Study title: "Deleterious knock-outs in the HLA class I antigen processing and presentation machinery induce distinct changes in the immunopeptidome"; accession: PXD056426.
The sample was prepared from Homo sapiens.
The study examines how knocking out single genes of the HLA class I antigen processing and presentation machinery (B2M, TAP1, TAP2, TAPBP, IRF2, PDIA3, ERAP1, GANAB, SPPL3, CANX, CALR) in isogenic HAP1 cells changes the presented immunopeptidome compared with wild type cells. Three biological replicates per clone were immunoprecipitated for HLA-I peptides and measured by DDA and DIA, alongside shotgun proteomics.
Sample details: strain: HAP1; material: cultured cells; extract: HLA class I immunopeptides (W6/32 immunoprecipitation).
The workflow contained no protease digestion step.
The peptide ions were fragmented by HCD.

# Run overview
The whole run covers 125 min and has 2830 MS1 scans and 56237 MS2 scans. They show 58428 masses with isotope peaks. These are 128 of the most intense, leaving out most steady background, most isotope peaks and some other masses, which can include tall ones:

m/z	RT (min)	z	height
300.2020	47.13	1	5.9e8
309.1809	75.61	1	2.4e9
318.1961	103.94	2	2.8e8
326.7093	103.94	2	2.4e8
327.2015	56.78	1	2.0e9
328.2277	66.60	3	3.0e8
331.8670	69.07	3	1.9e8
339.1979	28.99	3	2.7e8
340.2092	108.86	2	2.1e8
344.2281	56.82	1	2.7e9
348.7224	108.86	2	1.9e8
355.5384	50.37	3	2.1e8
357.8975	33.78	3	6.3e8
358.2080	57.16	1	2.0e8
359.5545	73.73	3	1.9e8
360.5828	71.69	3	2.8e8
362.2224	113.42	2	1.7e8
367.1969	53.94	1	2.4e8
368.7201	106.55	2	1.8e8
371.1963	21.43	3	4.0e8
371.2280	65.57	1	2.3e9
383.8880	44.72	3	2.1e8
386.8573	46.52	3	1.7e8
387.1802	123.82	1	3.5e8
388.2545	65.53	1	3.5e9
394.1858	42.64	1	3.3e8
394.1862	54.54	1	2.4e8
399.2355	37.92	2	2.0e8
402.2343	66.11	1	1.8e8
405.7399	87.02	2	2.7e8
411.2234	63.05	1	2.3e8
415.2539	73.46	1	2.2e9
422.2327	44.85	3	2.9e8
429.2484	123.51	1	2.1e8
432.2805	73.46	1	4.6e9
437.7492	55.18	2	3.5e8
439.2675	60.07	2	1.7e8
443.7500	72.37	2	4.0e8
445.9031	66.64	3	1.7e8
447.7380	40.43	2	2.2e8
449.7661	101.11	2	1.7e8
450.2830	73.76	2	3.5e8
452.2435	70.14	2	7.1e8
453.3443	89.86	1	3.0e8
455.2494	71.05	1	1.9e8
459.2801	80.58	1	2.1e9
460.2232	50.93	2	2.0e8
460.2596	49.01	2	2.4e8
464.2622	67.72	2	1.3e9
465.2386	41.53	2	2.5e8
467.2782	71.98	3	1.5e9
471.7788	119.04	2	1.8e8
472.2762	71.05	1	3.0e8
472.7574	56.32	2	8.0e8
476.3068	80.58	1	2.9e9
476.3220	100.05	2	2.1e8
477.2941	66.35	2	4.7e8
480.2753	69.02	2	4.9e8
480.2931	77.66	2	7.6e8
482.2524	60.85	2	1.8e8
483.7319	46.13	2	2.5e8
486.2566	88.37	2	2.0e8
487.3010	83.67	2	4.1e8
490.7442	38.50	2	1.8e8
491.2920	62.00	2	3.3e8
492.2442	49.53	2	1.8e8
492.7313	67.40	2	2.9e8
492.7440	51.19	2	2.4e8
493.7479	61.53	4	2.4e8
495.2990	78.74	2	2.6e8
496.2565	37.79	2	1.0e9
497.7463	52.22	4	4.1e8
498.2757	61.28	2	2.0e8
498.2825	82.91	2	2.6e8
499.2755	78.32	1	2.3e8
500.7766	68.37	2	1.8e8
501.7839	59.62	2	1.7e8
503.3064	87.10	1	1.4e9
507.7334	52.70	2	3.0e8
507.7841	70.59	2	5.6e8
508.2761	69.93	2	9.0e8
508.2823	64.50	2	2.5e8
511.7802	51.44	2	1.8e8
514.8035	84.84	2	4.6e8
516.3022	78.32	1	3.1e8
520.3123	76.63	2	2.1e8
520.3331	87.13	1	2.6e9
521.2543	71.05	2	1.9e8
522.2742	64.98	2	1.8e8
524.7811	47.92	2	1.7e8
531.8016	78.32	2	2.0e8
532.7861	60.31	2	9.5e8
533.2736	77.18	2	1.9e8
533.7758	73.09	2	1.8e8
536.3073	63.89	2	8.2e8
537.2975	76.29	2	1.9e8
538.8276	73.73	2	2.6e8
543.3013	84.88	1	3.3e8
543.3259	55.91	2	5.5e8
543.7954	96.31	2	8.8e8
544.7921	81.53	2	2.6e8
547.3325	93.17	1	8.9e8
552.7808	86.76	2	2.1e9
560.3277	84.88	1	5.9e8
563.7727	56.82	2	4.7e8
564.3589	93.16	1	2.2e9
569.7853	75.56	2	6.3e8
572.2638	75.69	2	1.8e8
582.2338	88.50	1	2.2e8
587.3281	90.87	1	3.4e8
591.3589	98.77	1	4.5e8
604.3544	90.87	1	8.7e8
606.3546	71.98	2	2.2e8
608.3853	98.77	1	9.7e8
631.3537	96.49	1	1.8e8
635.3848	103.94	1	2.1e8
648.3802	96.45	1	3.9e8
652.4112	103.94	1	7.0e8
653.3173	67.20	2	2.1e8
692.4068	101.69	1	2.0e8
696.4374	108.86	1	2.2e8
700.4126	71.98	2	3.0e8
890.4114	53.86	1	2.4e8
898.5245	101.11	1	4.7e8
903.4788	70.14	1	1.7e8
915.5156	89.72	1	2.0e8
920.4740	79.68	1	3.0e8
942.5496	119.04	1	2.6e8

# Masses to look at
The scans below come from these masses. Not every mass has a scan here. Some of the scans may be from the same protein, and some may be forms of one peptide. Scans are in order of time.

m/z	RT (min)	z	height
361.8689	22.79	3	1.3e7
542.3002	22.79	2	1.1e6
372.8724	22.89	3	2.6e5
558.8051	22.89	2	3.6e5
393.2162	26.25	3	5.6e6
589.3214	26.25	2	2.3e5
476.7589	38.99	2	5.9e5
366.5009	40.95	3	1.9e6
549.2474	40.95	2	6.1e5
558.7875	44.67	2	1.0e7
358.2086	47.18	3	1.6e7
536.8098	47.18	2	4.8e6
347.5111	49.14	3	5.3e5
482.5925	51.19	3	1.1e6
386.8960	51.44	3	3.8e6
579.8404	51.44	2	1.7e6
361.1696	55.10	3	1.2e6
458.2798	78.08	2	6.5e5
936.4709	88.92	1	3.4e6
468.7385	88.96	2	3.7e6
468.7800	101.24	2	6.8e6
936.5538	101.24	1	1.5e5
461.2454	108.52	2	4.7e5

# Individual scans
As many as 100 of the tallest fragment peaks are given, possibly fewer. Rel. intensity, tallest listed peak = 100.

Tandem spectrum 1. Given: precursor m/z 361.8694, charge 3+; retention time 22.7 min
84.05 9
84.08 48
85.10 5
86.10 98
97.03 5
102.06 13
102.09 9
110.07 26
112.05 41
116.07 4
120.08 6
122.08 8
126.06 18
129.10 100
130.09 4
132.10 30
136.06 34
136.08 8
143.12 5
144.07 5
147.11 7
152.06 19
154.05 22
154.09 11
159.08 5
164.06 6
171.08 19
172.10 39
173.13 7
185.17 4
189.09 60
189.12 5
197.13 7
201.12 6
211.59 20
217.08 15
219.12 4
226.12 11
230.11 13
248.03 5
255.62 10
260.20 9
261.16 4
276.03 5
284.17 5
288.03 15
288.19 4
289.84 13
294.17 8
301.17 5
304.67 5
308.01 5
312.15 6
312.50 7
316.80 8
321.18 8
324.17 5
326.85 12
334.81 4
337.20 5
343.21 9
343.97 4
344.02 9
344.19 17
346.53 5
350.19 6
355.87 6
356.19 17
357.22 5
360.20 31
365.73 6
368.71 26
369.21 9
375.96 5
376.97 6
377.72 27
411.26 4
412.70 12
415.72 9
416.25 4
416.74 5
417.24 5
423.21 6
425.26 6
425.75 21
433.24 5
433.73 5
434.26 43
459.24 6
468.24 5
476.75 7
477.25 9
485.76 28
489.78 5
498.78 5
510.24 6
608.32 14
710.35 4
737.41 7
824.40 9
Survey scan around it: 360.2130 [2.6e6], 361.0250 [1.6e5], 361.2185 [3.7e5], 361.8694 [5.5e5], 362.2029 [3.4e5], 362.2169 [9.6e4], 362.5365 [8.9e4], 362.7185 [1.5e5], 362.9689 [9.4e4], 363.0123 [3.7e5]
ID: SEHRLSNKL
P(correct): 99%
Source protein: Prostate tumor-overexpressed gene 1 protein (PTOV1, Q86YD1)
Interpreted peaks: 132.10 [y1], 260.20 [y2], 365.73 [y6²⁺], 434.26 [y7²⁺], 289.84 [y7³⁺], 498.78 [y8²⁺], 217.08 [b2], 510.24 [b4], 255.62 [b4²⁺], 824.40 [b7], 412.70 [b7²⁺], 476.75 [b8²⁺], 357.22 [y6-NH3²⁺], 425.26 [y7-H2O²⁺], 425.75 [y7-NH3²⁺], 489.78 [y8-H2O²⁺], 468.24 [b8-NH3²⁺], 189.09 [a2], 355.87 [p-H2O³⁺], 356.19 [p-NH3³⁺], 423.21 [int. EHR], 84.05 [immonium E-H2O], 84.08 [immonium K-NH3], 86.10 [immonium L/I], 102.06 [immonium E], 110.07 [immonium H]

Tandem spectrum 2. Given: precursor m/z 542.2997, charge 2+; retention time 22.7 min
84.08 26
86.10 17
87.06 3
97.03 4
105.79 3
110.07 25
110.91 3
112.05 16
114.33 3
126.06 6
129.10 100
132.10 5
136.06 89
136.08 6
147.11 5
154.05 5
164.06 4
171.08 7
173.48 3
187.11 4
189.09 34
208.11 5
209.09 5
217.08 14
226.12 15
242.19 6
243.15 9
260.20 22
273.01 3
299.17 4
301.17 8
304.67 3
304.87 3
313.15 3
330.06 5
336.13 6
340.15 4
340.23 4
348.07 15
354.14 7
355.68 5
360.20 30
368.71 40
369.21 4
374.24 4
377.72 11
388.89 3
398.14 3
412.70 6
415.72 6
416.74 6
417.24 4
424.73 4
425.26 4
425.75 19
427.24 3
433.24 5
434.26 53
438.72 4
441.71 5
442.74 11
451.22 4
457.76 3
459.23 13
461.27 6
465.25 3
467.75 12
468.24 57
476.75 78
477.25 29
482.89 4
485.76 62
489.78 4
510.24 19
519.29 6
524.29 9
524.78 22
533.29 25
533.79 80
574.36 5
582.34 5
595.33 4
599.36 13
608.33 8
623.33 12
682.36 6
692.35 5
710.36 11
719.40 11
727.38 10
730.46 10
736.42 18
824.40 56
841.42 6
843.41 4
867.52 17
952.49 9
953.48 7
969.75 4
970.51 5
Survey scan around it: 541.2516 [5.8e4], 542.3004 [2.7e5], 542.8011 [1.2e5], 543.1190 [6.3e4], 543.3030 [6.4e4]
Same neutral mass as scan 1, at another charge and at about the same time. Recurring here: that scan's b2, b4, b7, b7²⁺, b8²⁺, y1, y2 and y7²⁺.
ID: SEHRLSNKL
P(correct): 99%
Source protein: Prostate tumor-overexpressed gene 1 protein (PTOV1, Q86YD1)
Interpreted peaks: 132.10 [y1], 260.20 [y2], 374.24 [y3], 461.27 [y4], 574.36 [y5], 730.46 [y6], 867.52 [y7], 434.26 [y7²⁺], 217.08 [b2], 354.14 [b3], 510.24 [b4], 623.33 [b5], 710.36 [b6], 355.68 [b6²⁺], 824.40 [b7], 412.70 [b7²⁺], 952.49 [b8], 476.75 [b8²⁺], 242.19 [y2-H2O], 425.26 [y7-H2O²⁺], 425.75 [y7-NH3²⁺], 489.78 [y8-H2O²⁺], 336.13 [b3-H2O], 692.35 [b6-H2O], 467.75 [b8-H2O²⁺], 468.24 [b8-NH3²⁺], 189.09 [a2], 595.33 [a5], 682.36 [a6], 533.29 [p-H2O²⁺], 533.79 [p-NH3²⁺], 243.15 [int. NK], 84.08 [immonium K-NH3], 86.10 [immonium L/I], 87.06 [immonium N], 110.07 [immonium H]

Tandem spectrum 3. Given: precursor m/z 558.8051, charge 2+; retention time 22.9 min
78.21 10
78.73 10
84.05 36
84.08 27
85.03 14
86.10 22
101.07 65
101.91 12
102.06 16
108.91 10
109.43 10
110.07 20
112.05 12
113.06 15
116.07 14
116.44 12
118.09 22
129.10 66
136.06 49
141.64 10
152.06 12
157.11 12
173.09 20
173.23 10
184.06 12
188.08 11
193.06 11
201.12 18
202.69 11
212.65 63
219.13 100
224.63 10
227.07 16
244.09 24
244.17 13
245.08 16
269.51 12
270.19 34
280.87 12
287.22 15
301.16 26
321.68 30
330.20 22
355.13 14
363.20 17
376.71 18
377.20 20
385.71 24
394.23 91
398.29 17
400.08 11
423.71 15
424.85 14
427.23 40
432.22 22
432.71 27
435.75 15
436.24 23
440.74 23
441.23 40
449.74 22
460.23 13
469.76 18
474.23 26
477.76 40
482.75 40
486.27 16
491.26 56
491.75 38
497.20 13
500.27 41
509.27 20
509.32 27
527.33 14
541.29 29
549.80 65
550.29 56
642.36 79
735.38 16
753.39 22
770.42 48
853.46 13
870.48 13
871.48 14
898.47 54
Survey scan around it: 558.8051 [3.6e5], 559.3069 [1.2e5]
ID: RLKEDQQTV
P(correct): 99%
Source protein: Nucleolar protein 10 (NOL10, Q9BSC4)
Interpreted peaks: 118.09 [y1], 219.13 [y2], 270.19 [b2], 398.29 [b3], 527.33 [b4], 642.36 [b5], 321.68 [b5²⁺], 770.42 [b6], 385.71 [b6²⁺], 898.47 [b7], 449.74 [b7²⁺], 500.27 [b8²⁺], 201.12 [y2-H2O], 509.32 [b4-H2O], 753.39 [b6-NH3], 376.71 [b6-H2O²⁺], 377.20 [b6-NH3²⁺], 440.74 [b7-H2O²⁺], 441.23 [b7-NH3²⁺], 491.26 [b8-H2O²⁺], 491.75 [b8-NH3²⁺], 870.48 [a7], 549.80 [p-H2O²⁺], 550.29 [p-NH3²⁺], 227.07 [int. ED-H2O], 244.09 [int. DQ], 245.08 [int. ED], 84.05 [immonium E-H2O], 84.08 [immonium K-NH3], 86.10 [immonium L/I], 101.07 [immonium Q], 102.06 [immonium E], 871.48 [a7 iso1]

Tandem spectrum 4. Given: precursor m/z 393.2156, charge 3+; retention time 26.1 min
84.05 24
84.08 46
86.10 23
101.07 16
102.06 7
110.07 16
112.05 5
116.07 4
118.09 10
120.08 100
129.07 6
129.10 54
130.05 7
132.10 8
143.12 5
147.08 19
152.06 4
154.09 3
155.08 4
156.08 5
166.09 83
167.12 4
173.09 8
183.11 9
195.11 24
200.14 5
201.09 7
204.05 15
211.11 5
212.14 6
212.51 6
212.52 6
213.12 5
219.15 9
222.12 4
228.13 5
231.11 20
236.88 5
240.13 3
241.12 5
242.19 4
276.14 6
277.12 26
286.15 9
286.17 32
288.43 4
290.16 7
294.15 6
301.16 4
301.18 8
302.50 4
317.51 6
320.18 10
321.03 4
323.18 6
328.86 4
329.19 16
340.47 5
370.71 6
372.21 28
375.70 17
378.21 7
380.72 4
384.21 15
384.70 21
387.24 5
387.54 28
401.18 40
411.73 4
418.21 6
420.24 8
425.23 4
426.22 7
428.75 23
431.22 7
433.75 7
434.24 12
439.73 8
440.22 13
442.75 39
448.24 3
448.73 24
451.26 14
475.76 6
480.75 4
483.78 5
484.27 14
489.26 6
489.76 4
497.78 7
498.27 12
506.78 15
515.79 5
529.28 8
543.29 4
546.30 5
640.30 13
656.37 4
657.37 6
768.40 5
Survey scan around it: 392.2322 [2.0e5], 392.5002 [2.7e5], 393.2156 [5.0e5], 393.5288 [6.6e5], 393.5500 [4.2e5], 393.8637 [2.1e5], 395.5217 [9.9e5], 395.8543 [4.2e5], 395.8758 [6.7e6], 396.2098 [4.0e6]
ID: REDKKQVQF
P(correct): 99%
Source protein: DNA polymerase alpha subunit B (POLA2, Q14181)
Interpreted peaks: 166.09 [y1], 294.15 [y2], 286.15 [b2], 401.18 [b3], 529.28 [b4], 657.37 [b5], 329.19 [b5²⁺], 442.75 [b7²⁺], 506.78 [b8²⁺], 276.14 [y2-H2O], 277.12 [y2-NH3], 380.72 [y6-NH3²⁺], 320.18 [b5-H2O²⁺], 768.40 [b6-NH3], 384.21 [b6-H2O²⁺], 384.70 [b6-NH3²⁺], 433.75 [b7-H2O²⁺], 434.24 [b7-NH3²⁺], 497.78 [b8-H2O²⁺], 498.27 [b8-NH3²⁺], 387.54 [p-NH3³⁺], 84.05 [immonium E-H2O], 84.08 [immonium K-NH3], 101.07 [immonium Q], 102.06 [immonium E], 120.08 [immonium F]

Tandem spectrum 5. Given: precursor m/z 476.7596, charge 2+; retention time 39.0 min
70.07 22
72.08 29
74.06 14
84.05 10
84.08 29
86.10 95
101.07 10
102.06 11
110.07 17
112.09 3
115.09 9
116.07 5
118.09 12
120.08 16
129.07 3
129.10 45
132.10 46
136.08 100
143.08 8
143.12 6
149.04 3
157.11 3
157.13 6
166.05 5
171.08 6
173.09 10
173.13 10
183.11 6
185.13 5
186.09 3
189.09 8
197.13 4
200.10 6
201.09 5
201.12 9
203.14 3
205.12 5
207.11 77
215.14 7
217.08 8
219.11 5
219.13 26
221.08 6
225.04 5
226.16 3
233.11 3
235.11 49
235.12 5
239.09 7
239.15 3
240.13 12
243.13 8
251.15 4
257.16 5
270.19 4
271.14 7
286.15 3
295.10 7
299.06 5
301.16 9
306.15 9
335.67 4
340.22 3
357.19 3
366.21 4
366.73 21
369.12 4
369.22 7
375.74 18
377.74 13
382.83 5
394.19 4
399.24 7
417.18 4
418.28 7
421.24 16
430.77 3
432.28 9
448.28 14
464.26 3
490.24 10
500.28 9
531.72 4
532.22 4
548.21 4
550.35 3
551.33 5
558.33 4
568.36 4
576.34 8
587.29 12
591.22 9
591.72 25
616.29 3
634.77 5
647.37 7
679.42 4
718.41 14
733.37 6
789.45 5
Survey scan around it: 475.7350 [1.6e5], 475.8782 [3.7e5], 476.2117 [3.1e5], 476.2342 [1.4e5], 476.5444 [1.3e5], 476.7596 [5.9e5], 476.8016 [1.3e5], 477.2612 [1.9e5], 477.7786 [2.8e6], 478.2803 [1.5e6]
ID: YAAAQKTSL
P(correct): 99%
Source protein: Zinc finger protein 217 (ZNF217, O75362)
Interpreted peaks: 132.10 [y1], 219.13 [y2], 448.28 [y4], 576.34 [y5], 647.37 [y6], 718.41 [y7], 789.45 [y8], 235.11 [b2], 306.15 [b3], 201.12 [y2-H2O], 558.33 [y5-H2O], 207.11 [a2], 115.09 [int. AA-CO], 143.08 [int. AA], 171.08 [int. TS-H2O], 189.09 [int. TS], 200.10 [int. AQ], 257.16 [int. QK], 271.14 [int. AAQ], 399.24 [int. AAQK], 74.06 [immonium T], 84.05 [immonium Q-NH3], 84.08 [immonium K-NH3], 86.10 [immonium L/I], 101.07 [immonium Q], 136.08 [immonium Y]

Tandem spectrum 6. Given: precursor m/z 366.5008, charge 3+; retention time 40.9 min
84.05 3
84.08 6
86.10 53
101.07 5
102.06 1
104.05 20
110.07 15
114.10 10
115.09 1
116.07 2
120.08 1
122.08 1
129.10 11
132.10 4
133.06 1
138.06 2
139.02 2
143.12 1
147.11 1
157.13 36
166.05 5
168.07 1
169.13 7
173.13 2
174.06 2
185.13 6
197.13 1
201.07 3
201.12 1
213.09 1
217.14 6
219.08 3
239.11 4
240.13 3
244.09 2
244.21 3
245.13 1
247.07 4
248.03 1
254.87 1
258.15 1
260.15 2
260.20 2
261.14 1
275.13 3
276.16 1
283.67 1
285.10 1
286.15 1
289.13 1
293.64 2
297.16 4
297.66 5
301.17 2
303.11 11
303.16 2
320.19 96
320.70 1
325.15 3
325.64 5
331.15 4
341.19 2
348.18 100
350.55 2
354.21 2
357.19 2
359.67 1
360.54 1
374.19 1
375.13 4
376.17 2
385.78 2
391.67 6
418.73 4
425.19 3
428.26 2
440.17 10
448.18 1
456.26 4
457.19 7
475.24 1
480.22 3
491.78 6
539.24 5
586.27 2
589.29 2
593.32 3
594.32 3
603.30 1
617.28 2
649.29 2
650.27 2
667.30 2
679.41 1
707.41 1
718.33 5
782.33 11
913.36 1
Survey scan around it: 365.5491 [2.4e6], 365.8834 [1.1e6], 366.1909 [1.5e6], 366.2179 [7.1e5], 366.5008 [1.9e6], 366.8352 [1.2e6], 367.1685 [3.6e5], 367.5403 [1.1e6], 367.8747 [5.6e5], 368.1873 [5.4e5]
ID: ALMDQVHHM(ox)
P(correct): 99%
Source protein: S100P-binding protein (S100PBP, Q96BU1)
Interpreted peaks: 166.05 [y1], 303.11 [y2], 440.17 [y3], 539.24 [y4], 667.30 [y5], 782.33 [y6], 391.67 [y6²⁺], 913.36 [y7], 457.19 [y7²⁺], 185.13 [b2], 102.06 [y1-CH4SO], 239.11 [y2-CH4SO], 285.10 [y2-H2O], 376.17 [y3-CH4SO], 475.24 [y4-CH4SO], 603.30 [y5-CH4SO], 650.27 [y5-NH3], 325.64 [y5-NH3²⁺], 718.33 [y6-CH4SO], 359.67 [y6-CH4SO²⁺], 425.19 [y7-CH4SO²⁺], 448.18 [y7-H2O²⁺], 157.13 [a2], 374.19 [int. VHH], 375.13 [int. MDQ], 480.22 [int. DQVH], 84.05 [immonium Q-NH3], 86.10 [immonium L/I], 101.07 [immonium Q], 104.05 [immonium M], 110.07 [immonium H]

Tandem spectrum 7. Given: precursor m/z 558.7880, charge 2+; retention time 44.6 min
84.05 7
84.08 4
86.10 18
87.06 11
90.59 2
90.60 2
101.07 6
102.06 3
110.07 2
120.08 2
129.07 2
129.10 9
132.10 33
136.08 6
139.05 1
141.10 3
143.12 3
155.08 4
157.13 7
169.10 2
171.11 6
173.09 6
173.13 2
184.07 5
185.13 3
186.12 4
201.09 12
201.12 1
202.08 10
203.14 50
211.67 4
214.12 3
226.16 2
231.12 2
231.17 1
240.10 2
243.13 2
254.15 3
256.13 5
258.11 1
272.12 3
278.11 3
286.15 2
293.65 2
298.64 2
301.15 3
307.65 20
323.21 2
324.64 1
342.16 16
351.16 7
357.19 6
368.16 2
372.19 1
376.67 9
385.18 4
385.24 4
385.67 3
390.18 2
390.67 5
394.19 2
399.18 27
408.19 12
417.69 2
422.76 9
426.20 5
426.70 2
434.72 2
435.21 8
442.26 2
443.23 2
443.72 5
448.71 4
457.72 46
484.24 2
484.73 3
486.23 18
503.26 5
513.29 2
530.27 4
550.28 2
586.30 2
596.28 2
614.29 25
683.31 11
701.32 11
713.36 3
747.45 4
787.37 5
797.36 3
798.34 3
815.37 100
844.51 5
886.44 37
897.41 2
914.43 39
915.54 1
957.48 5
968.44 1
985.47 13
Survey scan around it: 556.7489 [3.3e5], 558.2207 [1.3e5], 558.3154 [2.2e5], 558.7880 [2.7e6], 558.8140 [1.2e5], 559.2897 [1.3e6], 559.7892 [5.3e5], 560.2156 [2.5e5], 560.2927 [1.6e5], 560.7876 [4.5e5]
ID: REAEQSNVAL
P(correct): 99%
Source protein: Tuftelin (TUFT1, Q9NNX1)
Interpreted peaks: 132.10 [y1], 203.14 [y2], 286.15 [b2], 357.19 [b3], 486.23 [b4], 614.29 [b5], 307.65 [b5²⁺], 701.32 [b6], 351.16 [b6²⁺], 815.37 [b7], 408.19 [b7²⁺], 914.43 [b8], 457.72 [b8²⁺], 985.47 [b9], 185.13 [y2-H2O], 596.28 [b5-H2O], 298.64 [b5-H2O²⁺], 683.31 [b6-H2O], 342.16 [b6-H2O²⁺], 797.36 [b7-H2O], 798.34 [b7-NH3], 399.18 [b7-H2O²⁺], 897.41 [b8-NH3], 448.71 [b8-H2O²⁺], 968.44 [b9-NH3], 484.24 [b9-H2O²⁺], 484.73 [b9-NH3²⁺], 586.30 [a5], 787.37 [a7], 886.44 [a8], 957.48 [a9], 550.28 [p-NH3²⁺], 143.12 [int. VA-CO], 171.11 [int. VA], 173.09 [int. EA-CO], 184.07 [int. SN-H2O], 186.12 [int. NV-CO], 201.09 [int. EA], 202.08 [int. SN], 214.12 [int. NV], 240.10 [int. EQ-H2O], 258.11 [int. EQ], 301.15 [int. SNV], 372.19 [int. SNVA], 84.05 [immonium E-H2O], 86.10 [immonium L/I], 87.06 [immonium N], 101.07 [immonium Q], 102.06 [immonium E]

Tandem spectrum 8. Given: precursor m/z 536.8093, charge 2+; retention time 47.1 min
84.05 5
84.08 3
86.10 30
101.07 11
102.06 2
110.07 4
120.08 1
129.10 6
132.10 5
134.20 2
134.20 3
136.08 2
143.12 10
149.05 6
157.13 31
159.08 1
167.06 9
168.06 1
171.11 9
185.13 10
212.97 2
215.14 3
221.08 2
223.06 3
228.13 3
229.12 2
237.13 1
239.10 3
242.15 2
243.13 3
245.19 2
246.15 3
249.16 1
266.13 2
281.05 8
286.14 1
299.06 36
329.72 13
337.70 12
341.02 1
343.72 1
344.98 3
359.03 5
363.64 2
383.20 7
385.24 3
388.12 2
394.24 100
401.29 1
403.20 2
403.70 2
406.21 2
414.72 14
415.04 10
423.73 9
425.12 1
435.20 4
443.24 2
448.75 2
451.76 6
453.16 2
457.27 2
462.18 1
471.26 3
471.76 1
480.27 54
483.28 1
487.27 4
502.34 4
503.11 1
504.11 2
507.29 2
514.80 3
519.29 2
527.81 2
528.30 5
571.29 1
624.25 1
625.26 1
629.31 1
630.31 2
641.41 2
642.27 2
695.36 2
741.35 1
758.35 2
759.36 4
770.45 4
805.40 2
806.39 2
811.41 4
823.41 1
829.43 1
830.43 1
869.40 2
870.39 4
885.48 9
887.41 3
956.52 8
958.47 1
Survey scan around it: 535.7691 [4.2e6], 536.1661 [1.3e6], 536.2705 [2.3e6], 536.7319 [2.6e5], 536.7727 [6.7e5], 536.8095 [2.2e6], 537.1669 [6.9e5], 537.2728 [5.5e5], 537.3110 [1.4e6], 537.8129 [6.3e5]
ID: VADERTRIL
P(correct): 99%
Source protein: Phospholipid-transporting ATPase ABCA3 (ABCA3, Q99758)
Interpreted peaks: 132.10 [y1], 245.19 [y2], 401.29 [y3], 502.34 [y4], 329.72 [y5²⁺], 394.24 [y6²⁺], 451.76 [y7²⁺], 487.27 [y8²⁺], 171.11 [b2], 286.14 [b3], 571.29 [b5], 414.72 [b7²⁺], 471.26 [b8²⁺], 641.41 [y5-NH3], 770.45 [y6-NH3], 385.24 [y6-H2O²⁺], 885.48 [y7-NH3], 443.24 [y7-NH3²⁺], 956.52 [y8-NH3], 811.41 [b7-NH3], 406.21 [b7-NH3²⁺], 143.12 [a2], 527.81 [p-H2O²⁺], 528.30 [p-NH3²⁺], 84.05 [immonium E-H2O], 86.10 [immonium L/I], 102.06 [immonium E]

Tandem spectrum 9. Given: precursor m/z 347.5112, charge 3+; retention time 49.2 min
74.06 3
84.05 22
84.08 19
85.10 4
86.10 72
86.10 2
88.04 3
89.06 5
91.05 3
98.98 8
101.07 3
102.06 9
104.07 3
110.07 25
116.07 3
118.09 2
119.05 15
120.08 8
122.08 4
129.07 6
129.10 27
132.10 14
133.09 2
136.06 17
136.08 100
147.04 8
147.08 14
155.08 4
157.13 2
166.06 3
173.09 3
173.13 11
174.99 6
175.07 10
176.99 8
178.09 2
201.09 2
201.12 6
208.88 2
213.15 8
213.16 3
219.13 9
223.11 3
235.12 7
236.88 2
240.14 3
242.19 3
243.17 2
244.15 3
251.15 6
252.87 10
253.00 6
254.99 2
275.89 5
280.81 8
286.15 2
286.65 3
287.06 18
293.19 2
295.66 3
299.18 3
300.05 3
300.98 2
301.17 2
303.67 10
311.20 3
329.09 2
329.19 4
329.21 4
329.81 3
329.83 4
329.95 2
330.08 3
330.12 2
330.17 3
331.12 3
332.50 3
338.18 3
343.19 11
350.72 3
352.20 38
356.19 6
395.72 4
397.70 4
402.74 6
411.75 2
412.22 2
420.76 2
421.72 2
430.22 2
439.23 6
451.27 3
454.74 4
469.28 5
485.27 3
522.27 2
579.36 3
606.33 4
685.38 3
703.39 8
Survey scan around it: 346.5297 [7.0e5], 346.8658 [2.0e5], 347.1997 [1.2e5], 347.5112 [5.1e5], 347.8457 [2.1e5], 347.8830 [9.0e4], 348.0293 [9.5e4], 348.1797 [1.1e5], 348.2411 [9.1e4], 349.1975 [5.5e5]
ID: YSSPHLHSL
P(correct): 99%
Source protein: AT-rich interactive domain-containing protein 5B (ARID5B, Q14865)
Interpreted peaks: 132.10 [y1], 219.13 [y2], 356.19 [y3], 469.28 [y4], 606.33 [y5], 303.67 [y5²⁺], 703.39 [y6], 352.20 [y6²⁺], 395.72 [y7²⁺], 439.23 [y8²⁺], 201.12 [y2-H2O], 338.18 [y3-H2O], 451.27 [y4-H2O], 685.38 [y6-H2O], 343.19 [y6-H2O²⁺], 430.22 [y8-H2O²⁺], 223.11 [a2], 147.08 [int. SS-CO], 175.07 [int. SS], 235.12 [int. PH], 251.15 [int. HL], 485.27 [int. PHLH], 86.10 [immonium L/I], 110.07 [immonium H], 136.08 [immonium Y]

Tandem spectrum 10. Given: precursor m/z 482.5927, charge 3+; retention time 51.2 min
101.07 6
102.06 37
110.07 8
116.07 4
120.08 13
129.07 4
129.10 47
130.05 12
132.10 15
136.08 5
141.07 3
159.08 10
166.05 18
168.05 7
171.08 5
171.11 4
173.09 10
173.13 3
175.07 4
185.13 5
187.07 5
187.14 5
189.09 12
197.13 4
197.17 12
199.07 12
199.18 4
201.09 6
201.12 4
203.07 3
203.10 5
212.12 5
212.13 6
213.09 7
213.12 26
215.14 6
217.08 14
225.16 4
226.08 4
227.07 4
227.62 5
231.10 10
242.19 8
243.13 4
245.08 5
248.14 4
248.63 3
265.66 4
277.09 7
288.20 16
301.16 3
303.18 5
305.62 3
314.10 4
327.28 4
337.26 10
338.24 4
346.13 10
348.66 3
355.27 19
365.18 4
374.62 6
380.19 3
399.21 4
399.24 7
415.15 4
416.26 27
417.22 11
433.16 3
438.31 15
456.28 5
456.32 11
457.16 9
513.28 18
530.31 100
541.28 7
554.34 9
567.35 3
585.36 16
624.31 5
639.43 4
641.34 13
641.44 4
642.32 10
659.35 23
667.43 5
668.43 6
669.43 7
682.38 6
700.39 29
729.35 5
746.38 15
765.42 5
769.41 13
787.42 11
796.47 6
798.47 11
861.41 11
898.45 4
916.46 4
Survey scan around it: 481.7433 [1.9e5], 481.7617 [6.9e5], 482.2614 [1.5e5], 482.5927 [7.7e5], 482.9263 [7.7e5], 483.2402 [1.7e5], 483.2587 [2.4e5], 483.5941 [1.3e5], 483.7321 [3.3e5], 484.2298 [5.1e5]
ID: KLLTEDSENQRL
P(correct): 99%
Source protein: Transcription factor E2F3 (E2F3, O00716)
Interpreted peaks: 132.10 [y1], 288.20 [y2], 416.26 [y3], 530.31 [y4], 265.66 [y4²⁺], 659.35 [y5], 746.38 [y6], 861.41 [y7], 242.19 [b2], 355.27 [b3], 456.32 [b4], 585.36 [b5], 700.39 [b6], 787.42 [b7], 916.46 [b8], 399.24 [y3-NH3], 513.28 [y4-NH3], 641.34 [y5-H2O], 642.32 [y5-NH3], 729.35 [y6-NH3], 365.18 [y6-NH3²⁺], 225.16 [b2-NH3], 337.26 [b3-H2O], 338.24 [b3-NH3], 438.31 [b4-H2O], 567.35 [b5-H2O], 682.38 [b6-H2O], 769.41 [b7-H2O], 898.45 [b8-H2O], 327.28 [a3], 175.07 [int. DS-CO], 187.14 [int. LT-CO], 189.09 [int. SE-CO], 197.13 [int. LT-H2O], 199.07 [int. SE-H2O], 203.07 [int. DS], 203.10 [int. TE-CO], 213.09 [int. TE-H2O], 215.14 [int. LT], 217.08 [int. SE], 227.07 [int. ED-H2O], 231.10 [int. TE], 245.08 [int. ED], 346.13 [int. TED], 399.21 [int. NQR], 433.16 [int. TEDS], 101.07 [immonium Q], 102.06 [immonium E]

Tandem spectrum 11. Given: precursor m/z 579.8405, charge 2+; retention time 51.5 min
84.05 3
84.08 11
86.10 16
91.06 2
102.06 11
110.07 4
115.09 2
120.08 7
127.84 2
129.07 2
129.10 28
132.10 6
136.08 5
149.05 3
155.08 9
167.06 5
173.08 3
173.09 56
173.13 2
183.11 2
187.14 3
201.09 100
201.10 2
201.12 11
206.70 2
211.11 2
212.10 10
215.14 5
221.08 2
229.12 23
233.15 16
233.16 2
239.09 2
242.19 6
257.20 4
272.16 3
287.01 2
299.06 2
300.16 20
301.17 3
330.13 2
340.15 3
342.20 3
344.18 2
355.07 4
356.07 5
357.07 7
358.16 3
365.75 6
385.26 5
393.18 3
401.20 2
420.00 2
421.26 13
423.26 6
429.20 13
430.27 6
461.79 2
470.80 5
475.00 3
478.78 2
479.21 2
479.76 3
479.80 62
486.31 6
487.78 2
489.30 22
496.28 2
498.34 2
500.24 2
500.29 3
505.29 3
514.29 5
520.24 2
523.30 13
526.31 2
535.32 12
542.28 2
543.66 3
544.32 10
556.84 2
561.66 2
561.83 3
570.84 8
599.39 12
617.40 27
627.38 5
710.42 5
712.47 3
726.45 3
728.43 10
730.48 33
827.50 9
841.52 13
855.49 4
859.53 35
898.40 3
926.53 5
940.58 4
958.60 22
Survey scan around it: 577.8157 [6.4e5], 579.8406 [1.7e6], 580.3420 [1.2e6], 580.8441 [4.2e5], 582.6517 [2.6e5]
ID: AEVELKKGATL
P(correct): 99%
Source protein: Pyruvate kinase PKM (PKM, P14618)
Interpreted peaks: 132.10 [y1], 233.15 [y2], 489.30 [y5], 617.40 [y6], 730.48 [y7], 365.75 [y7²⁺], 859.53 [y8], 430.27 [y8²⁺], 958.60 [y9], 479.80 [y9²⁺], 544.32 [y10²⁺], 201.09 [b2], 300.16 [b3], 429.20 [b4], 542.28 [b5], 855.49 [b8], 926.53 [b9], 514.29 [b10²⁺], 215.14 [y2-H2O], 599.39 [y6-H2O], 712.47 [y7-H2O], 841.52 [y8-H2O], 421.26 [y8-H2O²⁺], 940.58 [y9-H2O], 470.80 [y9-H2O²⁺], 535.32 [y10-H2O²⁺], 505.29 [b10-H2O²⁺], 173.09 [a2], 272.16 [a3], 401.20 [a4], 827.50 [a8], 570.84 [p-H2O²⁺], 129.07 [int. GA], 201.12 [int. EV-CO], 211.11 [int. EV-H2O], 229.12 [int. EV], 242.19 [int. LK], 257.20 [int. KK], 340.15 [int. EVE-H2O], 342.20 [int. VEL], 358.16 [int. EVE], 385.26 [int. KKGA], 84.05 [immonium E-H2O], 84.08 [immonium K-NH3], 86.10 [immonium L/I], 102.06 [immonium E]

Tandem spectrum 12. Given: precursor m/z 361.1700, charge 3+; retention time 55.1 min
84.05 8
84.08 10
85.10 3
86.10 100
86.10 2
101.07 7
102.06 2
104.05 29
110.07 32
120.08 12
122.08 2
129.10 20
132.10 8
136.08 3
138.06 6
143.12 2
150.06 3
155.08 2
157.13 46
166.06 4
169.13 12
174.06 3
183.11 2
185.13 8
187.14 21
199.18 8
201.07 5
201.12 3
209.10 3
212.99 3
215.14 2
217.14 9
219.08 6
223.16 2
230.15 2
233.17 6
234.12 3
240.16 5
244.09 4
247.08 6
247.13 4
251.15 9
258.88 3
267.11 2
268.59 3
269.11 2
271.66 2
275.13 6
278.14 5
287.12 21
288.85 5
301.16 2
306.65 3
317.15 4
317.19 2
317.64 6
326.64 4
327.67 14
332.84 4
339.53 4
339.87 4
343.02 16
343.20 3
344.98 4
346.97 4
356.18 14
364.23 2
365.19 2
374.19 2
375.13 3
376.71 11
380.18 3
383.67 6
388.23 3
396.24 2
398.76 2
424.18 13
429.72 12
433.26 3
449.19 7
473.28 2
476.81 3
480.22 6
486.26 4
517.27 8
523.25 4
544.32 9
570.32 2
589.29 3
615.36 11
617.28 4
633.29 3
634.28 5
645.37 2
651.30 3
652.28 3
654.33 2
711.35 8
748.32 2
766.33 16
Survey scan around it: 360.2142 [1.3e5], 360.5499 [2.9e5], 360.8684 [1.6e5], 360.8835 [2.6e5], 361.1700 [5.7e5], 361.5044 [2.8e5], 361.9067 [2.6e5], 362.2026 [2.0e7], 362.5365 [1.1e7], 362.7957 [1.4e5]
Relative to scan 6, this peptide measures about 15.99 Da lighter. Shared peaks include scan 6's b2. Moved by the same mass: scan 6's y1 to 150.06, y2 to 287.12, y3 to 424.18, y4 to 523.25, y5 to 651.30.
ID: ALMDQVHHM
P(correct): 99%
Source protein: S100P-binding protein (S100PBP, Q96BU1)
Interpreted peaks: 150.06 [y1], 287.12 [y2], 424.18 [y3], 523.25 [y4], 651.30 [y5], 766.33 [y6], 383.67 [y6²⁺], 449.19 [y7²⁺], 185.13 [b2], 269.11 [y2-H2O], 634.28 [y5-NH3], 317.64 [y5-NH3²⁺], 748.32 [y6-H2O], 157.13 [a2], 219.08 [int. MD-CO], 244.09 [int. DQ], 247.08 [int. MD], 247.13 [int. HH-CO], 275.13 [int. HH], 365.19 [int. QVH], 374.19 [int. VHH], 375.13 [int. MDQ], 480.22 [int. DQVH], 84.05 [immonium Q-NH3], 86.10 [immonium L/I], 101.07 [immonium Q], 104.05 [immonium M], 110.07 [immonium H]

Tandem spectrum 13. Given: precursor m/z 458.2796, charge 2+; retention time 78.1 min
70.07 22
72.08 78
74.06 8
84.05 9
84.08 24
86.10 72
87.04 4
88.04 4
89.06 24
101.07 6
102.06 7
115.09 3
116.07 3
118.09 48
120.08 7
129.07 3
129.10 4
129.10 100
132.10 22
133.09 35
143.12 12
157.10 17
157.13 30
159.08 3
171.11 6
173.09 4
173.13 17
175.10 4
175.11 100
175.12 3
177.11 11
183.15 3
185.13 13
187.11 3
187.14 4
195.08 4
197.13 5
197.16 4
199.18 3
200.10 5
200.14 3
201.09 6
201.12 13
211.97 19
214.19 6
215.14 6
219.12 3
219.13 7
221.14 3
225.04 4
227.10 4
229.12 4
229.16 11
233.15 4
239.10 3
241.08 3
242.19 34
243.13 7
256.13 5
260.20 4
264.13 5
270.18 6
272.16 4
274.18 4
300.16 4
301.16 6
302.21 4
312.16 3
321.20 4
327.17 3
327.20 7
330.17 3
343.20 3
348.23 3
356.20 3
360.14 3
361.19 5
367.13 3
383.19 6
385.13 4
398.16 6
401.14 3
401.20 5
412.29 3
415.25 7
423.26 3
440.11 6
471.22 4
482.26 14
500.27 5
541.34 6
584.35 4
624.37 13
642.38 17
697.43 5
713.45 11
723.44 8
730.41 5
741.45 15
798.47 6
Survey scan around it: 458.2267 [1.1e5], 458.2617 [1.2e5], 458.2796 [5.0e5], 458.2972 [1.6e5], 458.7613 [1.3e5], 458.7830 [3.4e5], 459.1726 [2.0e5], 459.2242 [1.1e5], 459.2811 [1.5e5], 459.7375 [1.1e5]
ID: KIGLETVGV
P(correct): 99%
Source protein: Thioredoxin reductase 1, cytoplasmic (TXNRD1, Q16881)
Interpreted peaks: 118.09 [y1], 175.11 [y2], 274.18 [y3], 242.19 [b2], 412.29 [b4], 541.34 [b5], 642.38 [b6], 741.45 [b7], 798.47 [b8], 157.10 [y2-H2O], 624.37 [b6-H2O], 723.44 [b7-H2O], 214.19 [a2], 713.45 [a7], 300.16 [int. GLE], 312.16 [int. ETV-H2O], 330.17 [int. ETV], 401.20 [int. GLET], 72.08 [immonium V], 74.06 [immonium T], 84.05 [immonium E-H2O], 84.08 [immonium K-NH3], 86.10 [immonium L/I], 102.06 [immonium E]

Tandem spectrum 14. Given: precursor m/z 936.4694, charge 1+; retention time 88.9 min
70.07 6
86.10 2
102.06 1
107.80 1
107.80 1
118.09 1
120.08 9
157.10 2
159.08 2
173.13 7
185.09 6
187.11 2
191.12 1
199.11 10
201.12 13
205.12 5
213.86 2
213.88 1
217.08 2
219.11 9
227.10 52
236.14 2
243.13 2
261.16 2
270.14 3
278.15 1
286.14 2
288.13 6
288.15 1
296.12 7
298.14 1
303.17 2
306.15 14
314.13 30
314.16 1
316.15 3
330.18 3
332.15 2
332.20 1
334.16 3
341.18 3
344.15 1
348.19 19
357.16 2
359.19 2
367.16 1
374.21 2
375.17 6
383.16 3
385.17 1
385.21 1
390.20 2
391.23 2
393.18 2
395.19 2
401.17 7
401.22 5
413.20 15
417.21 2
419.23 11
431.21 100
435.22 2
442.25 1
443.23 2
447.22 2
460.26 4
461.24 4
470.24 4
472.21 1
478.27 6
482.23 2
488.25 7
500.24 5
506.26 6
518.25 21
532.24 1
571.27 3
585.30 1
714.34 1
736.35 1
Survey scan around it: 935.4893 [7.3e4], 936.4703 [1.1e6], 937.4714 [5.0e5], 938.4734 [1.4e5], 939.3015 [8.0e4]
ID: SIFASPESV
P(correct): 99%
Source protein: Survival of motor neuron-related-splicing factor 30 (SMNDC1, O75940)
Interpreted peaks: 118.09 [y1], 205.12 [y2], 334.16 [y3], 431.21 [y4], 518.25 [y5], 736.35 [y7], 201.12 [b2], 348.19 [b3], 419.23 [b4], 506.26 [b5], 187.11 [y2-H2O], 316.15 [y3-H2O], 413.20 [y4-H2O], 500.24 [y5-H2O], 571.27 [y6-H2O], 401.22 [b4-H2O], 488.25 [b5-H2O], 585.30 [b6-H2O], 714.34 [b7-H2O], 173.13 [a2], 391.23 [a4], 478.27 [a5], 157.10 [int. SP-CO], 159.08 [int. AS], 185.09 [int. SP], 191.12 [int. FA-CO], 199.11 [int. PE-CO], 217.08 [int. ES], 219.11 [int. FA], 227.10 [int. PE], 261.16 [int. IF], 288.13 [int. FAS-H2O], 296.12 [int. SPE-H2O], 306.15 [int. FAS], 314.13 [int. SPE], 332.20 [int. IFA], 385.17 [int. ASPE], 401.17 [int. SPES], 70.07 [immonium P], 86.10 [immonium L/I], 102.06 [immonium E], 120.08 [immonium F]

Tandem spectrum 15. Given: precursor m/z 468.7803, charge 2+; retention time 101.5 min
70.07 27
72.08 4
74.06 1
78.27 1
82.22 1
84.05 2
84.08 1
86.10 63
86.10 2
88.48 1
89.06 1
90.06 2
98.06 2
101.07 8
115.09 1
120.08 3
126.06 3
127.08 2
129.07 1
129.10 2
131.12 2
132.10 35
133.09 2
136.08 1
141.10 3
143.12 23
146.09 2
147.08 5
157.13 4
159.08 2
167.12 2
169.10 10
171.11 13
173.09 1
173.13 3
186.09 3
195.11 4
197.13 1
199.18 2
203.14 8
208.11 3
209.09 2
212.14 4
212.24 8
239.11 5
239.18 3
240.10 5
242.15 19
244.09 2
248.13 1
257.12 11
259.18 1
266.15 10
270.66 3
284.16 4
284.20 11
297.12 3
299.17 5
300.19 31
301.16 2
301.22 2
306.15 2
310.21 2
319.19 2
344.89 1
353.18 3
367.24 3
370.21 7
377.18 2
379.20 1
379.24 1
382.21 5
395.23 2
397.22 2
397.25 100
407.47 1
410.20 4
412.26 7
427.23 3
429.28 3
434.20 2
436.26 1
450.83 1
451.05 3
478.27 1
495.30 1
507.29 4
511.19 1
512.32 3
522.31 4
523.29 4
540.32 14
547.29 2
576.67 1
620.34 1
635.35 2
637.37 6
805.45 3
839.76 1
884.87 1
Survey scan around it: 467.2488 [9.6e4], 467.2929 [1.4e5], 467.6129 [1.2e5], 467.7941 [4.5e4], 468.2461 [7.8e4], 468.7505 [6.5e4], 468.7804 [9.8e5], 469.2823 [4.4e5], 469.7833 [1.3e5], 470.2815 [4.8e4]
ID: GLLQQPPAL
P(correct): 98%
Source protein: Transcription factor E2F3 (E2F3, O00716)
Interpreted peaks: 132.10 [y1], 203.14 [y2], 300.19 [y3], 397.25 [y4], 171.11 [b2], 284.20 [b3], 412.26 [b4], 540.32 [b5], 637.37 [b6], 805.45 [b8], 379.24 [y4-H2O], 395.23 [b4-NH3], 522.31 [b5-H2O], 523.29 [b5-NH3], 620.34 [b6-NH3], 143.12 [a2], 512.32 [a5], 141.10 [int. PA-CO], 167.12 [int. PP-CO], 169.10 [int. PA], 195.11 [int. PP], 242.15 [int. LQ], 257.12 [int. QQ], 266.15 [int. PPA], 370.21 [int. LQQ], 70.07 [immonium P], 84.05 [immonium Q-NH3], 86.10 [immonium L/I], 101.07 [immonium Q]

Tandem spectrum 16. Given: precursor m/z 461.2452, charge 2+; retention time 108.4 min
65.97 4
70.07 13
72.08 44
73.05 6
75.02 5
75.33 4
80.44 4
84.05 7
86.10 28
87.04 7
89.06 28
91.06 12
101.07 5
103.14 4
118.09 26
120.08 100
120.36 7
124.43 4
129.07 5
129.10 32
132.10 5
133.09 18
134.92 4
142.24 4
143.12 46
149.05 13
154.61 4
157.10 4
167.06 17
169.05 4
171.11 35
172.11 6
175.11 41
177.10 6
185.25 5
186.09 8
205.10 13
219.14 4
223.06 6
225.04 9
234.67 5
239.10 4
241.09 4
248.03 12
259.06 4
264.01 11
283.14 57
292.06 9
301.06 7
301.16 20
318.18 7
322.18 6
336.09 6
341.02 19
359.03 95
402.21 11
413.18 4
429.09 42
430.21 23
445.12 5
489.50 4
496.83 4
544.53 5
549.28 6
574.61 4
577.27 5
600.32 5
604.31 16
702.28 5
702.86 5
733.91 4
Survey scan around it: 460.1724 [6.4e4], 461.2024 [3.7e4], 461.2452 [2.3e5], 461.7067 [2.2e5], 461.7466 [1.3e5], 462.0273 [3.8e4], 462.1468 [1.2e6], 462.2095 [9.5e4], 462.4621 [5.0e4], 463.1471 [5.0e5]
ID: AVFPGQFGV
P(correct): 98%
Source protein: Phospholipid-transporting ATPase ABCA3 (ABCA3, Q99758)
Interpreted peaks: 118.09 [y1], 175.11 [y2], 322.18 [y3], 604.31 [y6], 171.11 [b2], 318.18 [b3], 600.32 [b6], 157.10 [y2-H2O], 143.12 [a2], 283.14 [int. PGQ], 430.21 [int. FPGQ], 70.07 [immonium P], 72.08 [immonium V], 84.05 [immonium Q-NH3], 101.07 [immonium Q], 120.08 [immonium F]

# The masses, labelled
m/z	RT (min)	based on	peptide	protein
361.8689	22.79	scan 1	SEHRLSNKL	PTOV1
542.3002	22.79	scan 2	SEHRLSNKL	PTOV1
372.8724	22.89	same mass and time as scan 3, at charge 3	RLKEDQQTV	NOL10
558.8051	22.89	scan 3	RLKEDQQTV	NOL10
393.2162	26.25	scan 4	REDKKQVQF	POLA2
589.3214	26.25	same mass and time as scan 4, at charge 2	REDKKQVQF	POLA2
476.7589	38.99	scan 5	YAAAQKTSL	ZNF217
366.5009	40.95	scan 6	ALMDQVHHM(ox)	S100PBP
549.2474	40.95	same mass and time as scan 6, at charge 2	ALMDQVHHM(ox)	S100PBP
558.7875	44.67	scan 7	REAEQSNVAL	TUFT1
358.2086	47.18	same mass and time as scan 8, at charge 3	VADERTRIL	ABCA3
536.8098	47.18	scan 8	VADERTRIL	ABCA3
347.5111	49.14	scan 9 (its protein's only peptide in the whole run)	YSSPHLHSL	ARID5B (rests on one peptide)
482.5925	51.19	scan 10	KLLTEDSENQRL	E2F3
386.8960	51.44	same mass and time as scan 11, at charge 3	AEVELKKGATL	PKM
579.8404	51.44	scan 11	AEVELKKGATL	PKM
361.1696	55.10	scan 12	ALMDQVHHM	S100PBP
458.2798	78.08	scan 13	KIGLETVGV	TXNRD1
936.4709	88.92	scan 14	SIFASPESV	SMNDC1
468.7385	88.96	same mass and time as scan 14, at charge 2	SIFASPESV	SMNDC1
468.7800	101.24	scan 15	GLLQQPPAL	E2F3
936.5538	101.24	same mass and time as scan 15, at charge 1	GLLQQPPAL	E2F3
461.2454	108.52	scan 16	AVFPGQFGV	ABCA3

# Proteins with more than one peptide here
- Scans 8 and 16: 2 peptides of Phospholipid-transporting ATPase ABCA3 (ABCA3, Q99758). These scans cover residues 472-480 and 1361-1369 of its 1704 residues.
- Scans 10 and 15: 2 peptides of Transcription factor E2F3 (E2F3, O00716). These scans cover residues 111-119 and 285-296 of its 465 residues.